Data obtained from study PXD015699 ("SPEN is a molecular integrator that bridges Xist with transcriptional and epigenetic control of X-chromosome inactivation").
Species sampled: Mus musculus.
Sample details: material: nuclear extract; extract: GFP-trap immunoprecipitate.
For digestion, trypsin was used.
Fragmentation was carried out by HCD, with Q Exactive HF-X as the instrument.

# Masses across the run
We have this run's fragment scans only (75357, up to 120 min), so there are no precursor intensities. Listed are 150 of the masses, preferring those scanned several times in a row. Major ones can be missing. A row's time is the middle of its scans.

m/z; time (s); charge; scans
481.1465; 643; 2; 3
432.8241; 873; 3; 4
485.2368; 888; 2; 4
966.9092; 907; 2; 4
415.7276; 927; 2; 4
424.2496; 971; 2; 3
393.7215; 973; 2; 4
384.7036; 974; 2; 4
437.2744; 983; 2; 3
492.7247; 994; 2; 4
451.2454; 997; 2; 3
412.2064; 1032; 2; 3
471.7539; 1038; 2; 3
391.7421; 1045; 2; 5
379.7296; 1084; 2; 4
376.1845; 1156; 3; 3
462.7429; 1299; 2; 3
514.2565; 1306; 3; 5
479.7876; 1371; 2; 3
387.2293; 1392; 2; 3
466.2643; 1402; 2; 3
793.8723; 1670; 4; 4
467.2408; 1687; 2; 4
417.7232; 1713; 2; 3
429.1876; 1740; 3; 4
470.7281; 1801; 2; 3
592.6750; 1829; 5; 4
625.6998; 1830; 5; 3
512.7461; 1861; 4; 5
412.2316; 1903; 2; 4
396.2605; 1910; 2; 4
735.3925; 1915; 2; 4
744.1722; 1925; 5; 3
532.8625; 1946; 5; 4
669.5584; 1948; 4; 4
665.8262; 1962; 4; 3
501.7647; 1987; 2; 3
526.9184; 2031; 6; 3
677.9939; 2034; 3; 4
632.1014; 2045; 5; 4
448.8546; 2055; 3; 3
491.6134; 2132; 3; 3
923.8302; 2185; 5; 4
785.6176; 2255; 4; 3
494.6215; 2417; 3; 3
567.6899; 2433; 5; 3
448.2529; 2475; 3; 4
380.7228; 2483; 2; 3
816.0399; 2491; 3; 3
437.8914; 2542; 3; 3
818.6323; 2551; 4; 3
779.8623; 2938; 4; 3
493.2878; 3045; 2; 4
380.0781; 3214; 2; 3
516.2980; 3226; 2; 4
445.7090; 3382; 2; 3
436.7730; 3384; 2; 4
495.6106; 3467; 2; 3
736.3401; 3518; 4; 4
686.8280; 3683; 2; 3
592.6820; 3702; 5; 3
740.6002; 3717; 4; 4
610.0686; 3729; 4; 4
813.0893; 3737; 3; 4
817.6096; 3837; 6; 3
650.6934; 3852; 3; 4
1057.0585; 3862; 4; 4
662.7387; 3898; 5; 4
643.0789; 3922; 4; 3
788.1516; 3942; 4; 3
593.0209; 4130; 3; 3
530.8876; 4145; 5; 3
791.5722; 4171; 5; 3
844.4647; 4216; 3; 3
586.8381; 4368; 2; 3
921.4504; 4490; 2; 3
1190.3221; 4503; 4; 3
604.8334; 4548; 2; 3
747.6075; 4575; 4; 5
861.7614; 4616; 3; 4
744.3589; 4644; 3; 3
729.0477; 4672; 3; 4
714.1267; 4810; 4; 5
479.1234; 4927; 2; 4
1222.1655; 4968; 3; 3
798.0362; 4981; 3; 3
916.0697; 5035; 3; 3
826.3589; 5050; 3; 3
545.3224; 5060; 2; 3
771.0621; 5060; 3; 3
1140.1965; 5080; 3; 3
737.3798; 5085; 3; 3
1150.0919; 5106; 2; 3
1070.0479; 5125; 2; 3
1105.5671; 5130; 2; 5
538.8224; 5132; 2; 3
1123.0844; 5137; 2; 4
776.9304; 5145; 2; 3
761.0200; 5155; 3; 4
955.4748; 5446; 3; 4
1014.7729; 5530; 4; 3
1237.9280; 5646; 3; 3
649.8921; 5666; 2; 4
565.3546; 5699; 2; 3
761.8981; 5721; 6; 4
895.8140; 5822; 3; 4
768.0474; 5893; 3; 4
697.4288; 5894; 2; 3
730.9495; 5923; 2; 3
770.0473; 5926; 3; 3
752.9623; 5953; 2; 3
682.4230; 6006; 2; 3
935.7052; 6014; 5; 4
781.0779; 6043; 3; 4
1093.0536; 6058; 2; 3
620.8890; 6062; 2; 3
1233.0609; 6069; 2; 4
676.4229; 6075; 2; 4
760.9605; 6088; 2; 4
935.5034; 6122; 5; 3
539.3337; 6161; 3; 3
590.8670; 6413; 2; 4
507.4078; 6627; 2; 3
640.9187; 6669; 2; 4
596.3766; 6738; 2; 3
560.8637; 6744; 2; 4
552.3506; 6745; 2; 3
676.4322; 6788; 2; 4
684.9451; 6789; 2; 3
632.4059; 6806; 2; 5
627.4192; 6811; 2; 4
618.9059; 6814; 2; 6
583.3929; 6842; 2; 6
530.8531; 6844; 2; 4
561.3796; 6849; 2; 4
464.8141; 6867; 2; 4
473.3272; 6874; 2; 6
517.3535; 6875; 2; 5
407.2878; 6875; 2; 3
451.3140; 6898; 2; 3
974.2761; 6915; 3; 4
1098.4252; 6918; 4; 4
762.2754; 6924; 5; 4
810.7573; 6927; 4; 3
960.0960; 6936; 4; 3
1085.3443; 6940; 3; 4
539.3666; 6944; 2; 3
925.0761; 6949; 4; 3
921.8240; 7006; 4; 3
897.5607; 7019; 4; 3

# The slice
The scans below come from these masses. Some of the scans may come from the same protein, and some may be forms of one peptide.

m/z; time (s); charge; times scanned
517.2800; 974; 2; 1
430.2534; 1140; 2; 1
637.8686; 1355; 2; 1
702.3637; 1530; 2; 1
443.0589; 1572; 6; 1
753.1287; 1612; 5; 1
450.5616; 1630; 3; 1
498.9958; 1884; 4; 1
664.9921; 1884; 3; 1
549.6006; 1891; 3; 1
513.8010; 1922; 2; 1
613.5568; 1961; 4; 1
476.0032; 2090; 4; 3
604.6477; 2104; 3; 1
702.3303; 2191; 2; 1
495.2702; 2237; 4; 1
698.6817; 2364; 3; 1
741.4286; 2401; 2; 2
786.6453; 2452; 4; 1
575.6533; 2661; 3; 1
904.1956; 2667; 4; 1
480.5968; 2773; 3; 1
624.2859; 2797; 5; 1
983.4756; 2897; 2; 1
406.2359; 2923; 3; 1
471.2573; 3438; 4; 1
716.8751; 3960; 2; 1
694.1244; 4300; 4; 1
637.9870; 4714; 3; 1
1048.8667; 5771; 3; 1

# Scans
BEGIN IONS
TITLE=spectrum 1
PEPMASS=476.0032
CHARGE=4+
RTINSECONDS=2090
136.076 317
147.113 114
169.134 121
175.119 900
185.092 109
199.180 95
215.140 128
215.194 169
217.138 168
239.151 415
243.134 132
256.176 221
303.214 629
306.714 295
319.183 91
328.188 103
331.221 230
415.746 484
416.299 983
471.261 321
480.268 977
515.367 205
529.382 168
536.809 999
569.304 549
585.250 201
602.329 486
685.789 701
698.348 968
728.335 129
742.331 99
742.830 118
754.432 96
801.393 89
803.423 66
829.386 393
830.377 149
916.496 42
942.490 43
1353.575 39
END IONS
Rank 1: VRPSEEMIELEKERR
Conf.: 99%
Source protein: PALM2-AKAP2 fusion protein (Pakap, O54931)
Peak identities:
175.119	y1
185.092	internal PS
215.140	internal IE-CO
239.151	b2-NH3
243.134	internal IE
256.176	b2
331.221	y2
415.746	y6 2+
471.261	y7-H2O 2+
480.268	y7 2+
536.809	y8 2+
569.304	b5
602.329	y9 2+
698.348	b6
801.393	a7
829.386	b7

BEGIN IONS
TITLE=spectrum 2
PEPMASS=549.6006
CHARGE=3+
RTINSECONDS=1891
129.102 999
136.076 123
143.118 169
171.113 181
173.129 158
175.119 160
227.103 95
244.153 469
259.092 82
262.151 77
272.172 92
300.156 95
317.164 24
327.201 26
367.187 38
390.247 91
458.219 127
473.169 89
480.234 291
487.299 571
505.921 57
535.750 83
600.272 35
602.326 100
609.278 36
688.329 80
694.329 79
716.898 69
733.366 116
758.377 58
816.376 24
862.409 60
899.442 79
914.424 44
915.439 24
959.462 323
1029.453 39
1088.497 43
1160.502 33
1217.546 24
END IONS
Rank 1: MKGLEEPEMDPKSR
Conf.: 99%
Source protein: Heterogeneous nuclear ribonucleoprotein U-like protein 2 (Hnrnpul2, Q00PI9)
Peak identities:
143.118	internal GL-CO
171.113	internal GL
175.119	y1
227.103	internal EP
244.153	y4 2+
259.092	internal EE
262.151	y2
300.156	internal GLE
317.164	b3
367.187	y6 2+
390.247	y3
473.169	internal PEMD
480.234	y8 2+
487.299	y4
505.921	y13 3+
535.750	y9-H2O 2+
600.272	y10-H2O 2+
602.326	y5
609.278	y10 2+
688.329	b6
694.329	y12 2+
733.366	y6
758.377	y13 2+
862.409	y7
914.424	b8
959.462	y8
1088.497	y9
1160.502	b10
1217.546	y10

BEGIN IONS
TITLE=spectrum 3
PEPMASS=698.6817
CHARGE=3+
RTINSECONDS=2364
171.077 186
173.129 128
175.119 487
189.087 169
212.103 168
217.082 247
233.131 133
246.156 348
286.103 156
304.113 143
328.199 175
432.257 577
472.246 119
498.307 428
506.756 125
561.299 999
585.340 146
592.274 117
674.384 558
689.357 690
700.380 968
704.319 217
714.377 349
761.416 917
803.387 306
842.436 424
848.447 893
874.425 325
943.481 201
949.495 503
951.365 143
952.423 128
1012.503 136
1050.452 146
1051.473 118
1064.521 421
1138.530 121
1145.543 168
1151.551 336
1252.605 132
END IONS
Rank 1: KAQGLSEQTSDTSSLESVAR
Conf.: 99%
Source protein: Transcriptional repressor NF-X1 (Nfx1, B1AY10)
Peak identities:
171.077	internal TS-H2O
175.119	y1
189.087	internal TS
217.082	internal SE
246.156	y2
286.103	internal TSD-H2O
304.113	internal TSD
328.199	b3
432.257	y4
472.246	b9 2+
498.307	b5
506.756	b10-H2O 2+
561.299	y5
585.340	b6
674.384	y6
714.377	b7
761.416	y7
842.436	b8
848.447	y8
943.481	b9
949.495	y9
1012.503	b10-H2O
1064.521	y10
1145.543	b11
1151.551	y11
1252.605	y12

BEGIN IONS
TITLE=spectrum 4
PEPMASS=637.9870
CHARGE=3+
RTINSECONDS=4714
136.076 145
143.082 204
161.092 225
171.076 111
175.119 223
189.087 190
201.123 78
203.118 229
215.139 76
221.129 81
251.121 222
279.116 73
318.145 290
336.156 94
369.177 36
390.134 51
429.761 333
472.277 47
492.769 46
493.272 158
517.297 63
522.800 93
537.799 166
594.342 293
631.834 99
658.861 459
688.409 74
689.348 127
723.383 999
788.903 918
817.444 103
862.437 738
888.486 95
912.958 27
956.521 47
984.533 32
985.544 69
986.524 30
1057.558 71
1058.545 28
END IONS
Rank 1: STFMEELTDTAEIIRR
Conf.: 99%
Source protein: DNA mismatch repair protein Msh3 (Msh3, P13705) (or a close relative)
Peak identities:
161.092	a2
171.076	b2-H2O
175.119	y1
189.087	b2
215.139	internal LT
251.121	internal FM-CO
279.116	internal FM
318.145	b3-H2O
336.156	b3
390.134	internal MEE
429.761	y7 2+
537.799	y9 2+
594.342	y10 2+
658.861	y11 2+
723.383	y12 2+
788.903	y13 2+
862.437	y14 2+
912.958	y15 2+
956.521	y8-NH3
1057.558	y9-NH3

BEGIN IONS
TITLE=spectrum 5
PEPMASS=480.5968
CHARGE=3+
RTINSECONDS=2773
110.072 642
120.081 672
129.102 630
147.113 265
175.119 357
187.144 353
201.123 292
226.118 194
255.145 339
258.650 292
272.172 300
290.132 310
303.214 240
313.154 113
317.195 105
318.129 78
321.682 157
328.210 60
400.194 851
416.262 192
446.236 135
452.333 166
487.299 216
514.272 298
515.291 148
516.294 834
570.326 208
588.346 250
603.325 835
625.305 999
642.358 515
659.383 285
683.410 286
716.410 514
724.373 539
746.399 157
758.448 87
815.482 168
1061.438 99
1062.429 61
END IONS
Rank 1: RQDPQVLSPFPR
Conf.: 99%
Source protein: Transcriptional repressor NF-X1 (Nfx1, B1AY10)
Peak identities:
120.081	immonium F
175.119	y1
201.123	internal LS
226.118	internal PQ
255.145	y2-NH3
258.650	y4 2+
272.172	y2
313.154	b5 2+
400.194	b3
516.294	y4
603.325	y5
625.305	b5
716.410	y6
724.373	b6
815.482	y7
Apparently also in the isolation window: SGKSPILVATAVAAR (3+), giving y3 317.195, y4 416.262, y5 487.299, b6 570.326, y6 588.346, y7 659.383, b7 683.410, y8 758.448

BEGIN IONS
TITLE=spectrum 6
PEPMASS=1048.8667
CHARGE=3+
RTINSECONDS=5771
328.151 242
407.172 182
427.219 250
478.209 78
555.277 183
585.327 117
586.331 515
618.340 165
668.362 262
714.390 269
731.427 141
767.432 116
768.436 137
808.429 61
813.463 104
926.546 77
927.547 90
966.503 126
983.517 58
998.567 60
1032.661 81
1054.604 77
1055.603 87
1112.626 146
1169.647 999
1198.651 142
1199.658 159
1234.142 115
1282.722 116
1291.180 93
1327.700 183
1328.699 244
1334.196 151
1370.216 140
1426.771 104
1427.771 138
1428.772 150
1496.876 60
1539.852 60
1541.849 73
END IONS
Rank 1: GYWASLDASTQTTHELTIPNNLIGCIIGR
Conf.: 90%
Source protein: Poly(rC)-binding protein 1 (Pcbp1, P60335)
Peak identities:
407.172	b3
478.209	b4
585.327	y11 2+
618.340	y6
731.427	y7
813.463	y15 2+
1169.647	y11
1234.142	y23 2+
1282.722	y12
1334.196	y25 2+
1496.876	y14

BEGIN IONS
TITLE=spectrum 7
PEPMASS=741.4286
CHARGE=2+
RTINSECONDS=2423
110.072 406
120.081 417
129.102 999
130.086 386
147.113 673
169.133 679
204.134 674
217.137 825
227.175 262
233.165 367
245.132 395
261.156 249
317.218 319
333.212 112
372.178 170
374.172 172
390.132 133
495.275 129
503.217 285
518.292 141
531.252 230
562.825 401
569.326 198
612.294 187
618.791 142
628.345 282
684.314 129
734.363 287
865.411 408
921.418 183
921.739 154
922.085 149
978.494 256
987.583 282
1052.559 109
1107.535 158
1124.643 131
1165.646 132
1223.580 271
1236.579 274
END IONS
Rank 1: LLMHGKEVGSIIGK
Conf.: 99%
Source protein: Poly(rC)-binding protein 1 (Pcbp1, P60335) (or a close relative)
Peak identities:
110.072	immonium H
129.102	y1-H2O
130.086	y1-NH3
147.113	y1
204.134	y2
227.175	b2
317.218	y3
495.275	b4
562.825	y11 2+
628.345	y12 2+
987.583	y10
1052.559	b10
1124.643	y11
1165.646	b11
Apparently also in the isolation window: LMEEIMSEKENK (2+), giving b2 245.132, y2 261.156, b3 374.172, b4 503.217, y4 518.292, y6 734.363, y7 865.411, y8 978.494, y9 1107.535, y10 1236.579

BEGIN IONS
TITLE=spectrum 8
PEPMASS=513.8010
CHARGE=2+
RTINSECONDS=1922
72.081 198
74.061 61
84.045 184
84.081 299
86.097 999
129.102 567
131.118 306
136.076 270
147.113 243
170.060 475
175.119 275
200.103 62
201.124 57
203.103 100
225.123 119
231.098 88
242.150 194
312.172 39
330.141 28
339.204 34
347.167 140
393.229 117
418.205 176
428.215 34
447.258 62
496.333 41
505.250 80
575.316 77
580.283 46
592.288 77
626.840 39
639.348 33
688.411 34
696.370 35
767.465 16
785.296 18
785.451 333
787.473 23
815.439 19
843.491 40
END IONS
Rank 1: LQPLQGSGVK
Conf.: 99%
Source protein: Histone-lysine N-methyltransferase SETD5 (Setd5, Q5XJV7)
Peak identities:
72.081	immonium V
84.045	immonium Q-NH3
84.081	immonium K-NH3
86.097	immonium L/I
129.102	y1-H2O
147.113	y1
225.123	b2-NH3
242.150	b2
330.141	internal QGSG
339.204	b3
393.229	y8 2+
447.258	y5
575.316	y6
785.451	y8

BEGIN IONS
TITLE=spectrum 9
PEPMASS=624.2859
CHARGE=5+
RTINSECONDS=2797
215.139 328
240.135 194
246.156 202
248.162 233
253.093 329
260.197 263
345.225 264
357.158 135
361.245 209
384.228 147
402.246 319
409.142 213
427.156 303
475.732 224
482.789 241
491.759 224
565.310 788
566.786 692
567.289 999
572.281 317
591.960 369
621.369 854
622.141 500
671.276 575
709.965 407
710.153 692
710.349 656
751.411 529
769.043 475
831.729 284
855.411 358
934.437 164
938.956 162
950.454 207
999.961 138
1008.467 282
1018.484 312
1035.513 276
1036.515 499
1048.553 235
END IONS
Rank 1: DHSSPFYSPSHNGLLADHHESLDNDVAR
Conf.: 60%
Source protein: PALM2-AKAP2 fusion protein (Pakap, O54931), if the peptide is right
Peak identities:
246.156	y2
253.093	b2
345.225	y3
409.142	b4-H2O
427.156	b4
671.276	b6
1018.484	y9

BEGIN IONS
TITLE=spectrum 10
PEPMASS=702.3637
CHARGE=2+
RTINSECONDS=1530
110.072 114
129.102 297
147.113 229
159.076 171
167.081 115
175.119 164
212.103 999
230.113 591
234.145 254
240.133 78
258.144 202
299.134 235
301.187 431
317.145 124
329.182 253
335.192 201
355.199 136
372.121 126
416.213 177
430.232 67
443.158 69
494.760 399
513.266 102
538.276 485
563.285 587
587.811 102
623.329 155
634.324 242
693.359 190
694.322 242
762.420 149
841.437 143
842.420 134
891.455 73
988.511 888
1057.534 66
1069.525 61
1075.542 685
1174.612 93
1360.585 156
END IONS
Rank 1: ASAVSPEKAPMTSK
Conf.: 99%
Source protein: Treacle protein (Tcof1, O08784)
Peak identities:
129.102	y1-H2O
147.113	y1
159.076	b2
212.103	b3-H2O
230.113	b3
234.145	y2
240.133	internal EK-H2O
258.144	internal EK
301.187	a4
329.182	b4
335.192	y3
355.199	internal PEK
416.213	b5
494.760	y9 2+
513.266	b6
538.276	y10 2+
563.285	y5
587.811	y11 2+
623.329	y12 2+
634.324	y6
693.359	prec-H2O 2+
762.420	y7
841.437	b9
891.455	y8
988.511	y9
1057.534	y10-H2O
1069.525	b11
1075.542	y10
1174.612	y11

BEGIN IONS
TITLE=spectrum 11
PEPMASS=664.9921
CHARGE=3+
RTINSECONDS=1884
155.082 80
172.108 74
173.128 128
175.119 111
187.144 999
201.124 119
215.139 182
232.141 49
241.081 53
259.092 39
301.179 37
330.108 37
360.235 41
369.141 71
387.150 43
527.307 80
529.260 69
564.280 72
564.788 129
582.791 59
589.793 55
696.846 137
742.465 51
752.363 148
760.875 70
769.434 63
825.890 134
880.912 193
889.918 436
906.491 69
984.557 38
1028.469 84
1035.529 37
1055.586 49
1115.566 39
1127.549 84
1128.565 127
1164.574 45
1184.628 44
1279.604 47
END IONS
Rank 1: TIEEQLDEEHLESHRK
Conf.: 99%
Source protein: PALM2-AKAP2 fusion protein (Pakap, O54931)
Peak identities:
187.144	a2
215.139	b2
241.081	internal EE-H2O
259.092	internal EE
369.141	internal EEQ-H2O
387.150	internal EEQ
527.307	y4
582.791	y9 2+
696.846	y11 2+
752.363	y12-NH3 2+
760.875	y12 2+
769.434	y6
880.912	y14-H2O 2+
889.918	y14 2+
906.491	y7
1035.529	y8
1164.574	y9
1279.604	y10

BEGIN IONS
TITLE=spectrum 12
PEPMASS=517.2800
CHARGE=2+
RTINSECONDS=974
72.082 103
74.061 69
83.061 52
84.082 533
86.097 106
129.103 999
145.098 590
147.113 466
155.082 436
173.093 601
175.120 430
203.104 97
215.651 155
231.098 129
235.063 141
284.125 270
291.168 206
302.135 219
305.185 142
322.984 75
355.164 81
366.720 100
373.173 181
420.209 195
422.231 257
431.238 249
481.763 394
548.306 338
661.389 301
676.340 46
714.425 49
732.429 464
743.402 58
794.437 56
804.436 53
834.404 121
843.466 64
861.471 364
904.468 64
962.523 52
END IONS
Rank 1: ATEAIKESGK
Conf.: 99%
Source protein: Treacle protein (Tcof1, O08784)
Peak identities:
74.061	immonium T
84.082	immonium K-NH3
86.097	immonium L/I
129.103	y1-H2O
145.098	a2
147.113	y1
155.082	b2-H2O
173.093	b2
203.104	internal TE-CO
231.098	internal TE
284.125	b3-H2O
291.168	y3
302.135	b3
355.164	b4-H2O
366.720	y7 2+
373.173	b4
420.209	y4
422.231	y8-H2O 2+
431.238	y8 2+
481.763	y9 2+
548.306	y5
661.389	y6
732.429	y7
743.402	b7
843.466	y8-H2O
861.471	y8
962.523	y9

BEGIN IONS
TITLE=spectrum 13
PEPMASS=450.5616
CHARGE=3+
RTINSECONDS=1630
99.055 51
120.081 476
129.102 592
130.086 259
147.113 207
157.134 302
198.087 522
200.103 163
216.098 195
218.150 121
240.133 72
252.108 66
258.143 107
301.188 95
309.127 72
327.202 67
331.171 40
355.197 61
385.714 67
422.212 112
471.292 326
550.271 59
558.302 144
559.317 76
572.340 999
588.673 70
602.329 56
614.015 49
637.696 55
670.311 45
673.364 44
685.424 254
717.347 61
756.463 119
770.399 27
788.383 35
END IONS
Rank 1: NHGLQNQPWQK
Conf.: 99%
Source protein: Transcriptional repressor NF-X1 (Nfx1, B1AY10)
Peak identities:
129.102	y1-H2O
130.086	y1-NH3
147.113	y1
252.108	b2
258.143	y2-NH3
309.127	b3
422.212	b4
550.271	b5
558.302	y4
Apparently also in the isolation window: GSAITGPVAK (2+), giving b3 216.098, y2 218.150, y5 471.292, y6 572.340, y7 685.424, y8 756.463

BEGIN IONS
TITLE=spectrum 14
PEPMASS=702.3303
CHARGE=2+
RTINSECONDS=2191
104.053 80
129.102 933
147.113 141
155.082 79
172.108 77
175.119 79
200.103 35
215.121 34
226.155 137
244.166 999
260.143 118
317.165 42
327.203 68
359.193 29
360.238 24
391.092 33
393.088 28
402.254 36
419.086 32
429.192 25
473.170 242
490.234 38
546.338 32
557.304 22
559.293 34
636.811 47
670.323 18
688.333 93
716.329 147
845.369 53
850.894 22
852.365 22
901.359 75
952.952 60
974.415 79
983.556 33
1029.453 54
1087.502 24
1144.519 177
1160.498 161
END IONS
Against scan 2, the neutral mass is about 243.13 Da lighter. Recurring here: that scan's b3, b6 and b10. Moved by the same mass: that scan's y3 to 147.113 (y1 here), y4 to 244.166 (y2 here), y5 to 359.193 (y3 here), y6 to 490.234 (y4 here), y8 to 716.329 (y6 here).
Rank 1: MKGLEEPEMDPK
Conf.: 99%
Source protein: Heterogeneous nuclear ribonucleoprotein U-like protein 2 (Hnrnpul2, Q00PI9)
Peak identities:
104.053	immonium M
129.102	y1-H2O
147.113	y1
226.155	y2-H2O
244.166	y2
260.143	b2
317.165	b3
359.193	y3
473.170	internal PEMD
490.234	y4
559.293	b5
636.811	y11 2+
670.323	b6-H2O
688.333	b6
716.329	y6
845.369	y7
974.415	y8
1087.502	y9
1144.519	y10
1160.498	b10

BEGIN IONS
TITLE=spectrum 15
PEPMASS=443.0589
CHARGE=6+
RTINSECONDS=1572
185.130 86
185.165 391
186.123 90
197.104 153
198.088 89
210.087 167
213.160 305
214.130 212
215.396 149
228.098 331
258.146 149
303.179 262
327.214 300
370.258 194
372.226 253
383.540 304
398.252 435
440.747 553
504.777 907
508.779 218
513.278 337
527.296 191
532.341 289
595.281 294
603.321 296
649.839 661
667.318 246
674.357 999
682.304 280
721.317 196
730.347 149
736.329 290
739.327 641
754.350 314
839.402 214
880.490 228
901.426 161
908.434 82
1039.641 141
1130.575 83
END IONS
Rank 1: ATPRPDSNSLASSAPATKDNPDGKQK
Conf.: 60%
Source protein: Treacle protein (Tcof1, O08784), if the peptide is right
Peak identities:
258.146	y2-NH3
649.839	y12 2+
839.402	b8
901.426	y8
908.434	b9-H2O
1130.575	y10

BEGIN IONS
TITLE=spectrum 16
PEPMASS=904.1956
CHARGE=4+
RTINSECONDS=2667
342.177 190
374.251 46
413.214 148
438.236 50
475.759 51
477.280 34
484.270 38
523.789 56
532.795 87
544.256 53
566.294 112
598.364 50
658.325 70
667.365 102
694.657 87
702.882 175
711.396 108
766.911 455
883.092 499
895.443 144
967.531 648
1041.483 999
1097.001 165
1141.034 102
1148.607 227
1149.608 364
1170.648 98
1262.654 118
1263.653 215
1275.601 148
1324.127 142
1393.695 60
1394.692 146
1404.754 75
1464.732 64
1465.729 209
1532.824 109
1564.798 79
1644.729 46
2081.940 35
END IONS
Rank 1: ALREKGPSQPPTAAQPSGPVNMEETRPEGGYFSK
Conf.: 60%
Source protein: PALM2-AKAP2 fusion protein (Pakap, O54931), if the peptide is right
Peak identities:
438.236	internal PPTAA
475.759	b9-NH3 2+
484.270	b9 2+
523.789	b10-H2O 2+
532.795	b10 2+
566.294	internal PPTAAQ
598.364	b5
658.325	y6
667.365	b13 2+
694.657	y19 3+
702.882	b14 2+
766.911	b15 2+
883.092	y25 3+
967.531	b9
1041.483	y19 2+
1097.001	y20-NH3 2+
1141.034	y21 2+
1275.601	y24 2+
1324.127	y25 2+
1404.754	b14
1532.824	b15
1644.729	y14
Apparently also in the isolation window: NQVAMNPTNTVFDAKR (2+), giving b3 342.177, y3 374.251, b4 413.214, b5 544.256, y10 1148.607, y11 1262.654, y12 1393.695, y13 1464.732

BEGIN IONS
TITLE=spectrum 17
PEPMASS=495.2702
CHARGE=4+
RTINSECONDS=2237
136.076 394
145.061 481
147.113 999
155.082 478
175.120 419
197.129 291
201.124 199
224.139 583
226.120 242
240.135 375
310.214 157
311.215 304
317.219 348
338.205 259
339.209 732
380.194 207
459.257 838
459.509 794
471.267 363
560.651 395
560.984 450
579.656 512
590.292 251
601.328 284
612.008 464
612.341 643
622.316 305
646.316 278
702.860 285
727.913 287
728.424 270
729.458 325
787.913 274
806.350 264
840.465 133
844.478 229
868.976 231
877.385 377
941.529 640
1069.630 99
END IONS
Rank 1: GSPGPQGAKEKPDGELLGIK
Conf.: 99%
Source protein: Treacle protein (Tcof1, O08784)
Peak identities:
145.061	b2
147.113	y1
317.219	y3
380.194	internal PGPQ
459.257	y18 4+
459.509	y18 4+ iso1
471.267	y9 2+
560.651	y16 3+
560.984	y16 3+ iso1
579.656	y17 3+
612.008	y18 3+
612.341	y18 3+ iso1
727.913	y14 2+
729.458	y7
840.465	y16 2+
844.478	y8
868.976	y17 2+
941.529	y9
1069.630	y10

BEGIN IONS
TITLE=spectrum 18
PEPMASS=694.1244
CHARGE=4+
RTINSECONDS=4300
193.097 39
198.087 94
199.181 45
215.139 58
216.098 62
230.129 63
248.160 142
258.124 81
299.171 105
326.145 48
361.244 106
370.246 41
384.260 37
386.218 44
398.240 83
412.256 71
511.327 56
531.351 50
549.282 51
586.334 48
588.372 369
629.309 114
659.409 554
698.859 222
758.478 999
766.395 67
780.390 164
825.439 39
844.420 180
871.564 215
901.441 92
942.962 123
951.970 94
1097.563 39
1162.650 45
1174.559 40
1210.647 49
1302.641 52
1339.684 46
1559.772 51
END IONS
Rank 1: WAKPKELEDLEGYQNTIVAGGLITK
Conf.: 99%
Source protein: Pre-mRNA-processing factor 40 homolog A (Prpf40a, Q9R1C7)
Peak identities:
198.087	internal NT-H2O
215.139	internal TI
216.098	internal NT
230.129	a2
248.160	y2
258.124	b2
299.171	internal AGGL
361.244	y3
386.218	b3
531.351	y5
549.282	b9 2+
588.372	y6
659.409	y7
698.859	b12 2+
758.478	y8
780.390	b13 2+
844.420	b14 2+
871.564	y9
901.441	b15 2+
942.962	b16-H2O 2+
951.970	b16 2+
1097.563	b9
1210.647	b10
1339.684	b11
1559.772	b13

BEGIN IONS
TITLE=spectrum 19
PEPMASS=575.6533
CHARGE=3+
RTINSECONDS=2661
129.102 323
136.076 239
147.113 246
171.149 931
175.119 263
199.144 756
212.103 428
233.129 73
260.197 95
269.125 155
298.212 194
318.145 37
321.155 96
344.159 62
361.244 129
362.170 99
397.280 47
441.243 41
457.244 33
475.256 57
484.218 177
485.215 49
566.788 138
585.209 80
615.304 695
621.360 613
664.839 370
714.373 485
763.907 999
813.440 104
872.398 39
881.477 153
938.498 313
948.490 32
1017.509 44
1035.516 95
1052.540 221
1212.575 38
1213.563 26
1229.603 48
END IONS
Rank 1: VVVVVPNEEDWKRR
Conf.: 99%
Source protein: Heterogeneous nuclear ribonucleoprotein U-like protein 2 (Hnrnpul2, Q00PI9)
Peak identities:
171.149	a2
175.119	y1
199.144	b2
212.103	internal PN
298.212	b3
397.280	b4
615.304	y9 2+
664.839	y10 2+
714.373	y11 2+
763.907	y12 2+
813.440	y13 2+
1212.575	y9-NH3
1229.603	y9

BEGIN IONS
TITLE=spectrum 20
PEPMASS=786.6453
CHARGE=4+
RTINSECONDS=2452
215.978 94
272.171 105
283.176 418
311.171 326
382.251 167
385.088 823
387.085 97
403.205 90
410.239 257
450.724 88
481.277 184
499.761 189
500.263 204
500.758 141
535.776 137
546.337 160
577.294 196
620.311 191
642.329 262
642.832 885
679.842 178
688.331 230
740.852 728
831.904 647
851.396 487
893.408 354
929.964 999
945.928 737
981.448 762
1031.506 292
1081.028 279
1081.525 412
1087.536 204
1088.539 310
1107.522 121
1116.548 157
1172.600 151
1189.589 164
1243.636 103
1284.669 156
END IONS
Rank 1: GGPVVATAASTAGGTSPVSSSSAASSPSSGRAPGAAK
Conf.: 90%
Source protein: Krueppel-like factor 16 (Klf16, P58334)
Peak identities:
283.176	a4
311.171	b4
410.239	b5
481.277	b6
620.311	y21 3+
831.904	y19 2+
929.964	y21 2+
1081.028	y25 2+
1081.525	y25 2+ iso1
1116.548	y26 2+
1172.600	y13
1243.636	y14

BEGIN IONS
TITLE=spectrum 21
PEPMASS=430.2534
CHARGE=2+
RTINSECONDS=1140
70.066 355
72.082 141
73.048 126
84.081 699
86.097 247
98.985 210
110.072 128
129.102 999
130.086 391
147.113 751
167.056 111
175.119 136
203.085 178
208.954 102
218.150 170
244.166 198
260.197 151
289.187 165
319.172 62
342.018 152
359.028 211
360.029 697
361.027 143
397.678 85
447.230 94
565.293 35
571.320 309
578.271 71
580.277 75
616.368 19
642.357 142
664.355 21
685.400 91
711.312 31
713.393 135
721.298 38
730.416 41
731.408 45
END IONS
Rank 1: SRVIDAAK
Conf.: 70%
Source protein: STING ER exit protein (Steep1, Q8VDP2), if the peptide is right
Peak identities:
72.082	immonium V
84.081	immonium K-NH3
86.097	immonium L/I
129.102	y1-H2O
130.086	y1-NH3
147.113	y1
218.150	y2
289.187	y3
571.320	b5
616.368	y6
642.357	b6
685.400	a7
713.393	b7

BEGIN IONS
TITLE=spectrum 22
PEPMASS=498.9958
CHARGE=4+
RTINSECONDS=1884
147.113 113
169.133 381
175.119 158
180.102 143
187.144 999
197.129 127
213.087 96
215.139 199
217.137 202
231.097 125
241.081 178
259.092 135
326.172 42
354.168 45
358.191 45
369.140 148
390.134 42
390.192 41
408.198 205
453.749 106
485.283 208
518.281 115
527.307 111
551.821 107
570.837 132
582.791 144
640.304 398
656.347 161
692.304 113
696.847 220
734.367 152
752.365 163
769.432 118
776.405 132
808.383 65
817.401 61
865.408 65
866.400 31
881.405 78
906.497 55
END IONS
The same neutral mass as scan 11, at another charge and at about the same time. Recurring here: scan 11's b2, y4, y6, y7, y9 2+ and y11 2+.
Rank 1: TIEEQLDEEHLESHRK
Conf.: 99%
Source protein: PALM2-AKAP2 fusion protein (Pakap, O54931)
Peak identities:
147.113	y1
187.144	a2
197.129	b2-H2O
215.139	b2
231.097	internal EE-CO
241.081	internal EE-H2O
259.092	internal EE
326.172	b3-H2O
453.749	y7 2+
527.307	y4
582.791	y9 2+
640.304	y10 2+
656.347	y5
696.847	y11 2+
752.365	y12-NH3 2+
769.432	y6
881.405	y14-NH3 2+
906.497	y7

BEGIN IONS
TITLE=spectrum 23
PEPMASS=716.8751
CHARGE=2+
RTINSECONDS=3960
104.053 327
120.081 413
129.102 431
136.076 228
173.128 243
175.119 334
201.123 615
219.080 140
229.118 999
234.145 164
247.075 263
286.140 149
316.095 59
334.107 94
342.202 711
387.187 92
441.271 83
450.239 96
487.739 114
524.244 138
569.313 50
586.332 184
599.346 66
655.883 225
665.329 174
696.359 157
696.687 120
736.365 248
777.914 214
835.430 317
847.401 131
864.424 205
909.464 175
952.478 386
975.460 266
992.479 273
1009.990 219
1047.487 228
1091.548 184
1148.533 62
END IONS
Rank 1: DLLVQQASQCLSK
Conf.: 99%
Source protein: Heterogeneous nuclear ribonucleoprotein U-like protein 2 (Hnrnpul2, Q00PI9)
Peak identities:
129.102	y1-H2O
201.123	a2
229.118	b2
234.145	y2
342.202	b3
441.271	b4
450.239	y4
487.739	y9-H2O 2+
665.329	y6
736.365	y7
847.401	y8-NH3
864.424	y8
975.460	y9-NH3
992.479	y9
1091.548	y10

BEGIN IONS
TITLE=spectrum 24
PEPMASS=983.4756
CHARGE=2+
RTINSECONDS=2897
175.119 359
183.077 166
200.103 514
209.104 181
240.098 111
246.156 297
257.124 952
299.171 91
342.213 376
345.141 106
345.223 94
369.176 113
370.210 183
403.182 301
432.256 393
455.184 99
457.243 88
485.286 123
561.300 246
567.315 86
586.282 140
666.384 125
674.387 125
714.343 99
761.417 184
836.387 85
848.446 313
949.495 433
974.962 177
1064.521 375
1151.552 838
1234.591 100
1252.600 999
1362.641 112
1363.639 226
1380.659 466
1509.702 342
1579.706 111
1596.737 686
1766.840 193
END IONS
Against scan 3, the neutral mass is about 128.09 Da lighter. Shared peaks include that scan's y5, y6, y7, y8, y9, y10, y11 and y12. Shifted by that mass: that scan's b5 to 370.210 (b4 here), b6 to 457.243 (b5 here), b7 to 586.282 (b6 here), b8 to 714.343 (b7 here).
Rank 1: AQGLSEQTSDTSSLESVAR
Conf.: 99%
Source protein: Transcriptional repressor NF-X1 (Nfx1, B1AY10)
Peak identities:
175.119	y1
183.077	b2-NH3
200.103	b2
240.098	b3-NH3
246.156	y2
257.124	b3
299.171	internal QGL
342.213	a4
345.141	internal SEQ
345.223	y3
370.210	b4
432.256	y4
457.243	b5
561.300	y5
586.282	b6
674.387	y6
714.343	b7
761.417	y7
848.446	y8
949.495	y9
974.962	prec-NH3 2+
1064.521	y10
1151.552	y11
1234.591	y12-H2O
1252.600	y12
1362.641	y13-H2O
1363.639	y13-NH3
1380.659	y13
1509.702	y14
1579.706	y15-NH3
1596.737	y15
1766.840	y17

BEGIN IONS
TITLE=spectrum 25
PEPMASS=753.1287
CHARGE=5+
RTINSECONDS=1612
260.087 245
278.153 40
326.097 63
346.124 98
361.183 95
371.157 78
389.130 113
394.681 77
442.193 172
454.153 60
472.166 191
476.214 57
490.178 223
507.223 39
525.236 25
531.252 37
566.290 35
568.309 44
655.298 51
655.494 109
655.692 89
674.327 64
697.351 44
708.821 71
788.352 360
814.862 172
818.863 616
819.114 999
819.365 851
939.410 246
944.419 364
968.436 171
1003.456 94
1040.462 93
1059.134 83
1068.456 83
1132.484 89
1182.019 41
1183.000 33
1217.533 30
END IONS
Rank 1: SGDETPGSEAPGDKAVEEQGDDQDSEKSKPAGSDGER
Conf.: 90%
Source protein: Heterogeneous nuclear ribonucleoprotein U-like protein 2 (Hnrnpul2, Q00PI9)
Peak identities:
260.087	b3
346.124	internal DET
361.183	y3
371.157	internal PGSE
389.130	b4
394.681	y8 2+
442.193	internal PGSEA
472.166	b5-H2O
476.214	y4
490.178	b5
566.290	y11 2+
568.309	internal PGDKAV
674.327	y13 2+
788.352	y8
939.410	y18 2+
944.419	y27 3+
1059.134	y31 3+
1132.484	y21 2+
1182.019	y22 2+
1217.533	y23 2+

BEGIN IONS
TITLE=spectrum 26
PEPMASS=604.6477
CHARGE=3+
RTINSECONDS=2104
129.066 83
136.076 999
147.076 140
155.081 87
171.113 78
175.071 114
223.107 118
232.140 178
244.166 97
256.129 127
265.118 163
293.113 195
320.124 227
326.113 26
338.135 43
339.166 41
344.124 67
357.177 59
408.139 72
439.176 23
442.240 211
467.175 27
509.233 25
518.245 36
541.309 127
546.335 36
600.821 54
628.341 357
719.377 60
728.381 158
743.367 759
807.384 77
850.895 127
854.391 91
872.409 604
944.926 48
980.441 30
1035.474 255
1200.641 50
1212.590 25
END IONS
Rank 1: TPGTPGTPSYPRTPGTPK
Conf.: 90%
Source protein: Microtubule-associated protein 2 (Map2, P20357)
Peak identities:
136.076	immonium Y
171.113	a2
244.166	y2
256.129	b3
339.166	b4-H2O
357.177	b4
600.821	y11 2+
719.377	y14-H2O 2+
728.381	y14 2+
1200.641	y11
1212.590	b12

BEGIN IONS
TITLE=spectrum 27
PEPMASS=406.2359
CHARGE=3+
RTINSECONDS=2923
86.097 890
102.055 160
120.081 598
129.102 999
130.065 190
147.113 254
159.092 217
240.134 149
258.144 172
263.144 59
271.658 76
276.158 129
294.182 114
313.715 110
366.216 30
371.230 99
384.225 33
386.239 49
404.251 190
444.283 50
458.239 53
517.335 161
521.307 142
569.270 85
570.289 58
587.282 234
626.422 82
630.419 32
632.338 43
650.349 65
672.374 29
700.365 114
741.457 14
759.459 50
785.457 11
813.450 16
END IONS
Rank 1: [Gln->pyro-Glu]-QAFKELLKEK
Conf.: 99%
Source protein: Pre-mRNA-processing factor 40 homolog A (Prpf40a, Q9R1C7)
Peak identities:
86.097	immonium L/I
102.055	immonium E
120.081	immonium F
129.102	y1-H2O
147.113	y1
258.144	y2-H2O
276.158	y2
371.230	y6-H2O 2+
386.239	y3-H2O
404.251	y3
444.283	y7 2+
458.239	b4
517.335	y4
569.270	b5-H2O
587.282	b5
630.419	y5
672.374	a6
700.365	b6
741.457	y6-H2O
759.459	y6
785.457	a7
813.450	b7

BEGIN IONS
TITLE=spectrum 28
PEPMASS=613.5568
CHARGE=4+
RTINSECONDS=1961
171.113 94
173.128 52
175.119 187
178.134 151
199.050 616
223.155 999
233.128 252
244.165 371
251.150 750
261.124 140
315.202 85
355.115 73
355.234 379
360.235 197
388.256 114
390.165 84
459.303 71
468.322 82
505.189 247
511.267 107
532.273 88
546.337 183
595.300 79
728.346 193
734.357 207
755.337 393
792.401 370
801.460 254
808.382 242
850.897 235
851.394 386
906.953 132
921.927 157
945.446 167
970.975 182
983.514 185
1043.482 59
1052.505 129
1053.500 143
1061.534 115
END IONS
Rank 1: HIPYEDISAVHQHSYASGSKPK
Conf.: 90%
Source protein: Transcriptional repressor NF-X1 (Nfx1, B1AY10)
Peak identities:
171.113	internal AV
223.155	a2
233.128	internal PY-CO
244.165	y2
251.150	b2
261.124	internal PY
355.234	y3-NH3
390.165	internal PYE
505.189	internal PYED
511.267	b4
595.300	y11 2+
734.357	y20 3+
755.337	b6
792.401	y15 2+
970.975	y18 2+
1052.505	y19 2+
1061.534	y10

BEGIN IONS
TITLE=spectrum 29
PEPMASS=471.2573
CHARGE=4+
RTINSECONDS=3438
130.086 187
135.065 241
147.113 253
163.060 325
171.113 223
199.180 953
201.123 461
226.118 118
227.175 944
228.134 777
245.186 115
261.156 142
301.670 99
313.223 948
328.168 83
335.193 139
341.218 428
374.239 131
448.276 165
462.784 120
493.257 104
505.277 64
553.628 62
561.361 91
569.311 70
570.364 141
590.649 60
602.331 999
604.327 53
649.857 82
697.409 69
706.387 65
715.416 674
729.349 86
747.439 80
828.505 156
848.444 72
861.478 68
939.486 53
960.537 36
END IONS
Rank 1: LDIEHGEKVNWLLSTK
Conf.: 99%
Source protein: WD repeat-containing protein 53 (Wdr53, Q9DB94)
Peak identities:
130.086	y1-NH3
147.113	y1
201.123	a2
335.193	y3
448.276	y4
561.361	y5
706.387	y12 2+
747.439	y6
861.478	y7
Apparently also in the isolation window: ILLPMVQK (2+), giving b2 227.175, y3 374.239, y4 505.277, y5 602.331, y6 715.416, y7 828.505

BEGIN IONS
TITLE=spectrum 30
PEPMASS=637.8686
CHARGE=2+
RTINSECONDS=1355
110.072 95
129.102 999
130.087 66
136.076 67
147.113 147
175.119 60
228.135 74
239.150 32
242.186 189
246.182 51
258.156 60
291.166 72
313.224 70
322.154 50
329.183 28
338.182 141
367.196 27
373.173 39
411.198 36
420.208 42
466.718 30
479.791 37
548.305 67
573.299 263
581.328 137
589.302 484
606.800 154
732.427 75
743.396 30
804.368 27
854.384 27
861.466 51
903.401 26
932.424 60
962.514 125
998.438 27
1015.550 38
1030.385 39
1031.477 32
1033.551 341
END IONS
Relative to scan 12, the neutral mass is about 241.18 Da heavier. The peaks in common include scan 12's y1, y3, y4, y5, y7, y8 and y9.
Rank 1: LKATEAIKESGK
Conf.: 99%
Source protein: Treacle protein (Tcof1, O08784)
Peak identities:
129.102	y1-H2O
130.087	y1-NH3
147.113	y1
242.186	b2
291.166	y3
313.224	b3
373.173	internal ATEA
420.208	y4
548.305	y5
581.328	y11 2+
732.427	y7
861.466	y8
962.514	y9
1015.550	y10-H2O
1033.551	y10

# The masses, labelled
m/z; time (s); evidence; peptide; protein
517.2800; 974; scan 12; ATEAIKESGK; Tcof1
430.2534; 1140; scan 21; SRVIDAAK (uncertain); Steep1, if the peptide is right
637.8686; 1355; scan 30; LKATEAIKESGK; Tcof1
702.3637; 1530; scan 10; ASAVSPEKAPMTSK; Tcof1
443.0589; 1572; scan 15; ATPRPDSNSLASSAPATKDNPDGKQK (uncertain); Tcof1, if the peptide is right
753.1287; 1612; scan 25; SGDETPGSEAPGDKAVEEQGDDQDSEKSKPAGSDGER; Hnrnpul2
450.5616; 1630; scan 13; NHGLQNQPWQK; Nfx1
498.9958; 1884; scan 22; TIEEQLDEEHLESHRK; Pakap
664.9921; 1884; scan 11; TIEEQLDEEHLESHRK; Pakap
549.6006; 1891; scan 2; MKGLEEPEMDPKSR; Hnrnpul2
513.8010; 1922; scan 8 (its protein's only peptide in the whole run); LQPLQGSGVK; Setd5 (rests on one peptide)
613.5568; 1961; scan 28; HIPYEDISAVHQHSYASGSKPK; Nfx1
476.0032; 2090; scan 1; VRPSEEMIELEKERR; Pakap
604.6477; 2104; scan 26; TPGTPGTPSYPRTPGTPK; Map2
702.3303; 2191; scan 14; MKGLEEPEMDPK; Hnrnpul2
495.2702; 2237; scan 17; GSPGPQGAKEKPDGELLGIK; Tcof1
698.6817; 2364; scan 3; KAQGLSEQTSDTSSLESVAR; Nfx1
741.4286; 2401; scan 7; LLMHGKEVGSIIGK; Pcbp1 (or a close relative)
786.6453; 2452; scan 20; GGPVVATAASTAGGTSPVSSSSAASSPSSGRAPGAAK; Klf16
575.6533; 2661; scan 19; VVVVVPNEEDWKRR; Hnrnpul2
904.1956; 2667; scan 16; ALREKGPSQPPTAAQPSGPVNMEETRPEGGYFSK (uncertain); Pakap, if the peptide is right
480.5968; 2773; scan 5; RQDPQVLSPFPR; Nfx1
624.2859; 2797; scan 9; DHSSPFYSPSHNGLLADHHESLDNDVAR (uncertain); Pakap, if the peptide is right
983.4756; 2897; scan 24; AQGLSEQTSDTSSLESVAR; Nfx1
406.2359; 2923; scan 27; [Gln->pyro-Glu]-QAFKELLKEK; Prpf40a
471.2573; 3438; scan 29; LDIEHGEKVNWLLSTK; Wdr53
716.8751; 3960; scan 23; DLLVQQASQCLSK; Hnrnpul2
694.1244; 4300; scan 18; WAKPKELEDLEGYQNTIVAGGLITK; Prpf40a
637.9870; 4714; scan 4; STFMEELTDTAEIIRR; Msh3 (or a close relative)
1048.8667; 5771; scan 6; GYWASLDASTQTTHELTIPNNLIGCIIGR; Pcbp1

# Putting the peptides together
- Scans 1, 11 and 22: 2 peptides of PALM2-AKAP2 fusion protein (Pakap, O54931). These scans cover residues 405-419 and 445-460 of its 1089 residues. Scans 9 and 16 may belong here too.
- Scans 2, 14, 19, 23 and 25: 5 peptides of Heterogeneous nuclear ribonucleoprotein U-like protein 2 (Hnrnpul2, Q00PI9). These scans cover residues 159-195, 493-519 and 557-570 of its 745 residues.
- Scans 3, 5, 13, 24 and 28: 5 peptides of Transcriptional repressor NF-X1 (Nfx1, B1AY10). These scans cover residues 59-80, 95-105, 117-136 and 313-324 of its 1114 residues.
- Scans 6 and 7: 2 peptides of Poly(rC)-binding protein 1 (Pcbp1, P60335). These scans cover residues 18-31 and 269-297 of its 356 residues. 1 of the peptides could also come from a close relative.
- Scans 10, 12, 17 and 30: 4 peptides of Treacle protein (Tcof1, O08784). These scans cover residues 1172-1183, 1212-1225 and 1241-1260 of its 1320 residues. Scan 15 may belong here too.
- Scans 18 and 27: 2 peptides of Pre-mRNA-processing factor 40 homolog A (Prpf40a, Q9R1C7). These scans cover residues 209-233 and 394-403 of its 953 residues.